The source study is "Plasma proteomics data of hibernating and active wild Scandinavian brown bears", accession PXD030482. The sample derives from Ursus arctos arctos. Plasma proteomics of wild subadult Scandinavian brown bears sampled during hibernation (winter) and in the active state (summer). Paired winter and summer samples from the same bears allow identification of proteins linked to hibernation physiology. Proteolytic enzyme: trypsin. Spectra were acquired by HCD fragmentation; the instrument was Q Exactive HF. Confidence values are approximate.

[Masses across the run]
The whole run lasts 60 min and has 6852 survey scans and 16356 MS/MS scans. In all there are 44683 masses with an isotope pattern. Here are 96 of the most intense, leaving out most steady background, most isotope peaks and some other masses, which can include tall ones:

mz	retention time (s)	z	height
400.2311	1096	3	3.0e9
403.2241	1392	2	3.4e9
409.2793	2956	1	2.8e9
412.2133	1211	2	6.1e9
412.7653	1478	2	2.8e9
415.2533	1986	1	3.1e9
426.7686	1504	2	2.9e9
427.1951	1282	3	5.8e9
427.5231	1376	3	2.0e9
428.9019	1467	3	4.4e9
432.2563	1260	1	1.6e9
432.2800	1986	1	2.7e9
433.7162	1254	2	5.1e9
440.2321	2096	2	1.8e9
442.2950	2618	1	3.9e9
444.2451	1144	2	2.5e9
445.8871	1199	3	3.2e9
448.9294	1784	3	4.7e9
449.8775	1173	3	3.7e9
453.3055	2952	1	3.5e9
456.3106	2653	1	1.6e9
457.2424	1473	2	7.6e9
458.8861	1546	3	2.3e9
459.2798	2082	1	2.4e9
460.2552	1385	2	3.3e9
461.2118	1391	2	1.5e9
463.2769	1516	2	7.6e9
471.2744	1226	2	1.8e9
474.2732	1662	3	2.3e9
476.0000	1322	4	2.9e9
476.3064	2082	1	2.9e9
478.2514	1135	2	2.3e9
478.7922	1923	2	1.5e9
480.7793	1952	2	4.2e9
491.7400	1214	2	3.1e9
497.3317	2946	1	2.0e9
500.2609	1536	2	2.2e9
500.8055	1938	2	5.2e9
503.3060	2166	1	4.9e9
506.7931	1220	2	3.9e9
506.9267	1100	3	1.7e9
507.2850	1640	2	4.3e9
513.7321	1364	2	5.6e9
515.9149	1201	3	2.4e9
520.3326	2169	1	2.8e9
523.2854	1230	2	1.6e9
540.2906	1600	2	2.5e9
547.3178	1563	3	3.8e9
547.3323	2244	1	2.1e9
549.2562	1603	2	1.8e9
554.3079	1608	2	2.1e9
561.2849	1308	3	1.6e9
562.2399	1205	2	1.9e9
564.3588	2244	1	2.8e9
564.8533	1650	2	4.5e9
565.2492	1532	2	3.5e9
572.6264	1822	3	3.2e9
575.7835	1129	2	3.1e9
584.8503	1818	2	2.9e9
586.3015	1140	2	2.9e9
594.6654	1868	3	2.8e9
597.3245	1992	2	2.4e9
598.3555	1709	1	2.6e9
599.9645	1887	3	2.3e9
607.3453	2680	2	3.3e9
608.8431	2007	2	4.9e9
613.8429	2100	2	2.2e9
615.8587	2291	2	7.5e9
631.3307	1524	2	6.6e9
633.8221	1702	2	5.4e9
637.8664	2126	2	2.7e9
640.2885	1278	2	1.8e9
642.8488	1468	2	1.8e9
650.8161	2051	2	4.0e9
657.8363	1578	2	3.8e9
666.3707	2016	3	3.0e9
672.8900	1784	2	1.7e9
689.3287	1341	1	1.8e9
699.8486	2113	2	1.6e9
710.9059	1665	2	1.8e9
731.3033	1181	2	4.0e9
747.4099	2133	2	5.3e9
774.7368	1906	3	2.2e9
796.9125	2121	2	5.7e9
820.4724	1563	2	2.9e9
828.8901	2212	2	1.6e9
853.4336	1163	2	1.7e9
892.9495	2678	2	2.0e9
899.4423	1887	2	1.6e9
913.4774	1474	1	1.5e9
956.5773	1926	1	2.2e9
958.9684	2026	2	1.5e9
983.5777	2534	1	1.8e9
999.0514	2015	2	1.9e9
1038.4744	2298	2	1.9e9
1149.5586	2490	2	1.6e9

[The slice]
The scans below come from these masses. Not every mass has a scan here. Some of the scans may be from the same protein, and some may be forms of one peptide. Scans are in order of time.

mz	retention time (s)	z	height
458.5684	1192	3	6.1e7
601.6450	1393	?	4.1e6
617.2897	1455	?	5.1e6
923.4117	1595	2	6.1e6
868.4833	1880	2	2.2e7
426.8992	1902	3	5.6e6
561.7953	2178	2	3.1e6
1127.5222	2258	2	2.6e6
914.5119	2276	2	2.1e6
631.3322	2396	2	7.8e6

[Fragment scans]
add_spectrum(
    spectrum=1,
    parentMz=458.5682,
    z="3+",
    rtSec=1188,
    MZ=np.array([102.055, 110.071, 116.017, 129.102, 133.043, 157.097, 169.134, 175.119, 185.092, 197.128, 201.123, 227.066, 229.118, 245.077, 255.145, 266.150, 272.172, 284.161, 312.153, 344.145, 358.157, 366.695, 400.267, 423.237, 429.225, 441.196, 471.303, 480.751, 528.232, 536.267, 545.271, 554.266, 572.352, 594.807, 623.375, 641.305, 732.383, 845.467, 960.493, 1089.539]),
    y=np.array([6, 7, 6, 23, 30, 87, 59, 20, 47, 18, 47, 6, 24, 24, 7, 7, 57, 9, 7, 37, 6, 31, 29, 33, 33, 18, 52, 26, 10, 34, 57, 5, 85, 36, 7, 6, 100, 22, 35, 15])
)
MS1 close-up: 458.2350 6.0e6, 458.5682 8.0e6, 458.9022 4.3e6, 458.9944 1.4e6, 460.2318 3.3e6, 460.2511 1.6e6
Annotation:
  110.071 imm. H
  129.102 y1-H2O
  312.153 b5-H2O++
  344.145 internal-DLD
  366.695 y6++
  423.237 y7++
  480.751 y8++
  641.305 b5
  732.383 y6
  845.467 y7
  960.493 y8
Possible peptides:
* HM[Oxidation]KDLDNDLKK with an M+1 precursor, very low

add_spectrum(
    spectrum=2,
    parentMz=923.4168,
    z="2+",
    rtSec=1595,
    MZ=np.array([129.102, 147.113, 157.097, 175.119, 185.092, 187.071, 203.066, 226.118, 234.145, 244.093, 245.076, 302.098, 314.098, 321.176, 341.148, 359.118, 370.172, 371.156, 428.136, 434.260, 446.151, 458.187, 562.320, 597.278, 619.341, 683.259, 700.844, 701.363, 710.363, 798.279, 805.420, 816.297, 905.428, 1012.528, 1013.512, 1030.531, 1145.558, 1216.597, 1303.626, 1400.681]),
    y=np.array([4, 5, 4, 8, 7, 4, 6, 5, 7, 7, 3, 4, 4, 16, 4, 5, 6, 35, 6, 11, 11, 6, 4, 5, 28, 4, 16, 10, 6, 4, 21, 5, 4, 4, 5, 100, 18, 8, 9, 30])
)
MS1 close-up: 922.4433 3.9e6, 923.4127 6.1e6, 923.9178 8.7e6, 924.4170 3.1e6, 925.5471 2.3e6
Annotation:
  129.102 y1-H2O
  147.113 y1
  157.097 internal-SP-CO
  185.092 internal-SP
  187.071 internal-GE
  203.066 internal-DS
  226.118 internal-PQ
  234.145 y2
  244.093 b3
  245.076 internal-ED
  302.098 internal-GED
  321.176 y3
  341.148 internal-DPQ
  359.118 b4
  371.156 internal-PSAD
  428.136 b5-H2O
  434.260 y4
  446.151 b5
  562.320 y5
  597.278 internal-PQWGQ
  619.341 y6
  683.259 b8-H2O
  700.844 y13++
  710.363 internal-PQWGQL
  805.420 y7
  816.297 b9
  1012.528 y9-H2O
  1013.512 y9-NH3
  1030.531 y9
  1145.558 y10
  1216.597 y11
  1303.626 y12
  1400.681 y13
Possible peptides:
* GGEDSPSADPQWGQLSSK, very high

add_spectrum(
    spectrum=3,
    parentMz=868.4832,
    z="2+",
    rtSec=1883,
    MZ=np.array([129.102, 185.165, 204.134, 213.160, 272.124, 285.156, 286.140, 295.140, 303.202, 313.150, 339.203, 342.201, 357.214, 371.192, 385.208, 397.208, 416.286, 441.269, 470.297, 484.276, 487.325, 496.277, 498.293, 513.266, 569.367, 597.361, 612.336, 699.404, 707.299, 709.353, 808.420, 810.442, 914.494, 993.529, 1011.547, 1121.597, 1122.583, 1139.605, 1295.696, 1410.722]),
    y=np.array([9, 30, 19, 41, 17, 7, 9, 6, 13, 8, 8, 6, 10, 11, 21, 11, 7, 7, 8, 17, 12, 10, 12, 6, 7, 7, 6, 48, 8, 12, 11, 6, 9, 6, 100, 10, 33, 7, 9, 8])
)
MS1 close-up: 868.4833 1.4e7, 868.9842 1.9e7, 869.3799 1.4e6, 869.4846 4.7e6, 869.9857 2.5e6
Annotation:
  129.102 y1-H2O
  185.165 a2
  204.134 y2
  213.160 b2
  272.124 internal-DGV
  285.156 internal-GVQ
  286.140 internal-LDG
  295.140 internal-QPS-H2O
  303.202 y3
  313.150 internal-QPS
  342.201 internal-LLD
  385.208 internal-LDGV
  397.208 internal-PDAL
  416.286 y4
  441.269 b4
  470.297 y5-NH3
  487.325 y5
  496.277 internal-PDALV
  498.293 b5
  569.367 a6
  597.361 b6
  699.404 y7
  810.442 y8-NH3
  914.494 y9
  993.529 y10-H2O
  1011.547 y10
  1121.597 y11-H2O
  1122.583 y11-NH3
  1139.605 y11
  1295.696 y13
  1410.722 y14
Possible peptides:
* VLLDGVQPSQPDALVGK, moderate

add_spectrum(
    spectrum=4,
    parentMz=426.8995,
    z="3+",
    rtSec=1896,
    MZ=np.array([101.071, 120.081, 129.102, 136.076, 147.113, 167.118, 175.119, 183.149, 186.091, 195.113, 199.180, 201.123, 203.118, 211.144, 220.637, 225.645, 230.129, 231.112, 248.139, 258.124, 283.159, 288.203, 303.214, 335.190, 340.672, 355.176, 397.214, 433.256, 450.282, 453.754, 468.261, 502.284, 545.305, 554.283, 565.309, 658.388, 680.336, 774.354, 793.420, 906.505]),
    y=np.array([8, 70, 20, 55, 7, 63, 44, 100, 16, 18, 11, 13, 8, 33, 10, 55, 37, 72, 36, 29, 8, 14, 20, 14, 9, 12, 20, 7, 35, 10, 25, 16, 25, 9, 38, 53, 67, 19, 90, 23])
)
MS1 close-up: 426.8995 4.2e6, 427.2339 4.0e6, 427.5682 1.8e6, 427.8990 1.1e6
Annotation:
  101.071 a1
  120.081 imm. F
  175.119 y1
  183.149 internal-PI-CO
  211.144 internal-PI
  225.645 y3++
  248.139 a2
  258.124 b2-H2O
  283.159 y4++
  303.214 y2
  335.190 y8+++
  340.672 y5++
  355.176 b3-H2O
  397.214 y6++
  433.256 y3-NH3
  450.282 y3
  453.754 y7++
  468.261 b4-H2O
  502.284 y8++
  554.283 internal-PILDD
  565.309 y4
  680.336 y5
  793.420 y6
  906.505 y7
Possible peptides:
* QFPILDDFKR, very high

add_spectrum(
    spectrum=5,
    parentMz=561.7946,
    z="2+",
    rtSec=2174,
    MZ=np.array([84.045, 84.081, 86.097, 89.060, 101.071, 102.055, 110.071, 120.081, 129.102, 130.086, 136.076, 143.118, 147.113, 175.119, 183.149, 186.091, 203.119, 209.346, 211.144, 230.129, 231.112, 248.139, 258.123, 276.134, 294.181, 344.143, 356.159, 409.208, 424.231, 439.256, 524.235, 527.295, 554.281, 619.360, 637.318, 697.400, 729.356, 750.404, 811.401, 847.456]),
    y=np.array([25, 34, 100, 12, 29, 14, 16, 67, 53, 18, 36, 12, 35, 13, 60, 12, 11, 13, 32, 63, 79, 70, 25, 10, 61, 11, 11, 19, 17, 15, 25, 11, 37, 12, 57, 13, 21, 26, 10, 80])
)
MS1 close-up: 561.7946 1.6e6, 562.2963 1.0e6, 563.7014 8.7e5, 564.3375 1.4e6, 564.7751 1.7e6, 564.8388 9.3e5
Relative to scan 4, this peptide measures about 156.10 Da lighter. Moved by the same mass: that scan's y2 to 147.113 (y1 here), y3 to 294.181 (y2 here), y4 to 409.208 (y3 here), y5 to 524.235 (y4 here), y6 to 637.318 (y5 here).
Annotation:
  84.045 imm. Q-NH3
  84.081 imm. K-NH3
  86.097 imm. L/I
  101.071 a1
  120.081 imm. F
  129.102 y1-H2O
  130.086 y1-NH3
  147.113 y1
  183.149 internal-PI-CO
  211.144 internal-PI
  248.139 a2
  258.123 b2-H2O
  276.134 b2
  294.181 y2
  344.143 internal-LDD
  356.159 b3-NH3
  409.208 y3
  424.231 y7++
  439.256 internal-PILD
  524.235 y4
  554.281 internal-PILDD
  637.318 y5
  750.404 y6
  811.401 b7-H2O
  847.456 y7
Possible peptides:
* QFPILDDFK, very high

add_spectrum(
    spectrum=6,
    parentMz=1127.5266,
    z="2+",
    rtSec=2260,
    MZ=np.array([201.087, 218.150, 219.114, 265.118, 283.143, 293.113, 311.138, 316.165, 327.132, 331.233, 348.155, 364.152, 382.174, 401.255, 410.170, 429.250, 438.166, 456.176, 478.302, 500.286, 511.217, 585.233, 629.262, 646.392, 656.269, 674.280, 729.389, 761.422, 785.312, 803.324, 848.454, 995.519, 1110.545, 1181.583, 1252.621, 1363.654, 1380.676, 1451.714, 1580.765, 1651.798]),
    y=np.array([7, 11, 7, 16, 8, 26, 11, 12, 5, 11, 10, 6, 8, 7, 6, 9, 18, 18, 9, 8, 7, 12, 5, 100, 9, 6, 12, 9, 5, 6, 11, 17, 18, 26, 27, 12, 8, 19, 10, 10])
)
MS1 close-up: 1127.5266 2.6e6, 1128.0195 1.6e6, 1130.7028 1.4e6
Annotation:
  201.087 internal-AE
  218.150 y2
  219.114 internal-FA
  265.118 a2
  283.143 internal-YF-CO
  293.113 b2
  311.138 internal-YF
  316.165 internal-PAF
  327.132 internal-YY
  331.233 y3
  348.155 internal-FAE
  382.174 internal-YFA
  429.250 internal-PAFI
  438.166 b3-H2O
  456.176 b3
  478.302 y4
  500.286 internal-PAFIA
  511.217 internal-YFAE
  585.233 b4-H2O
  646.392 y6
  656.269 b5-H2O
  674.280 b5
  761.422 y7
  785.312 b6-H2O
  803.324 b6
  848.454 y8
  995.519 y9
  1110.545 y10
  1181.583 y11
  1252.621 y12
  1363.654 y13-NH3
  1380.676 y13
  1451.714 y14
  1580.765 y15
  1651.798 y16
Possible peptides:
* EYYFAEAQAADFSDPAFIAK, high

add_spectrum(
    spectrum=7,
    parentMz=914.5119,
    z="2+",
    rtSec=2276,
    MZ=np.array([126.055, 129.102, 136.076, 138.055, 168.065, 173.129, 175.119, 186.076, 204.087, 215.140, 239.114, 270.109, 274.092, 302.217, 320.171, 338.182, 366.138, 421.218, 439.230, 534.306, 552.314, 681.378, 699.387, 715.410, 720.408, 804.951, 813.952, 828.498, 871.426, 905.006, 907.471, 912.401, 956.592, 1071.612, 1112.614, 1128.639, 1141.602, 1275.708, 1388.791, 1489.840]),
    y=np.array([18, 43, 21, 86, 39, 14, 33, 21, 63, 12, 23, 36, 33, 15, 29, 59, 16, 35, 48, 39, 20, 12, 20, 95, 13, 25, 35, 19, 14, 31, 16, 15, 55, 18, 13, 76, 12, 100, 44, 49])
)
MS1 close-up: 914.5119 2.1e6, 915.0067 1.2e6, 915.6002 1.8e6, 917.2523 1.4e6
Annotation: none made
Possible peptides: none found

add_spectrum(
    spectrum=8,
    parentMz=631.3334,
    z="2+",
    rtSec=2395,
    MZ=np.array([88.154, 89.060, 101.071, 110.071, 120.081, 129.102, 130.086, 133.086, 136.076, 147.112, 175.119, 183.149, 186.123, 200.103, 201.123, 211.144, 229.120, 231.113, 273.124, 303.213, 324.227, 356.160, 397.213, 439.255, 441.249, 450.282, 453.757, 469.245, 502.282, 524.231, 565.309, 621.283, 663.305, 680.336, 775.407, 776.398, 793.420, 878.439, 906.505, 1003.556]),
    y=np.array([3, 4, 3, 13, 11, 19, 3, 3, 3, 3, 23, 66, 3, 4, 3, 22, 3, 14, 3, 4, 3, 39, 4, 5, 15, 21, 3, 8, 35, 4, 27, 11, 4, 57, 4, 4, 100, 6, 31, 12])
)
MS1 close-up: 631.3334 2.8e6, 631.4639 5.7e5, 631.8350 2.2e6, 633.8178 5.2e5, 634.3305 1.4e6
Compared with scan 4, this peptide measures about 17.02 Da lighter. The peaks in common include that scan's y3, y4, y5, y6, y6++, y7, y7++ and y8++.
Annotation:
  101.071 imm. Q
  120.081 imm. F
  175.119 y1
  183.149 internal-PI-CO
  201.123 internal-LD-CO
  211.144 internal-PI
  229.120 internal-LD
  231.113 a2
  303.213 y2
  324.227 internal-PIL
  356.160 b3
  397.213 y6++
  439.255 internal-PILD
  441.249 a4
  450.282 y3
  453.757 y7++
  469.245 b4
  502.282 y8++
  565.309 y4
  663.305 y5-NH3
  680.336 y5
  775.407 y6-H2O
  776.398 y6-NH3
  793.420 y6
  906.505 y7
  1003.556 y8
Possible peptides:
* [Gln->pyro-Glu]-QFPILDDFKR, very high

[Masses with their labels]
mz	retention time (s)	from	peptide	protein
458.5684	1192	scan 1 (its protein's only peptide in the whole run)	HM[Oxidation]KDLDNDLKK with an M+1 precursor (only a guess)	CCDC40, if the peptide is right (rests on one peptide)
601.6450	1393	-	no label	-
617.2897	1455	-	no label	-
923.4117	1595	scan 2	GGEDSPSADPQWGQLSSK	SERPIND1
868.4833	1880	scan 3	VLLDGVQPSQPDALVGK (uncertain)	-
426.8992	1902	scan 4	QFPILDDFKR	SERPIND1
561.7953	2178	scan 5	QFPILDDFK	SERPIND1
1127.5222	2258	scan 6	EYYFAEAQAADFSDPAFIAK	SERPIND1
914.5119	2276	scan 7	no label	-
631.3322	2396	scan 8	[Gln->pyro-Glu]-QFPILDDFKR	SERPIND1

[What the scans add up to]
- Scans 2, 4, 5, 6 and 8: 4 peptides of Serpin family D member 1 (SERPIND1, A0A452QRX9, Ursus americanus). These scans cover residues 30-47, 226-235 and 239-258 of its 496 residues.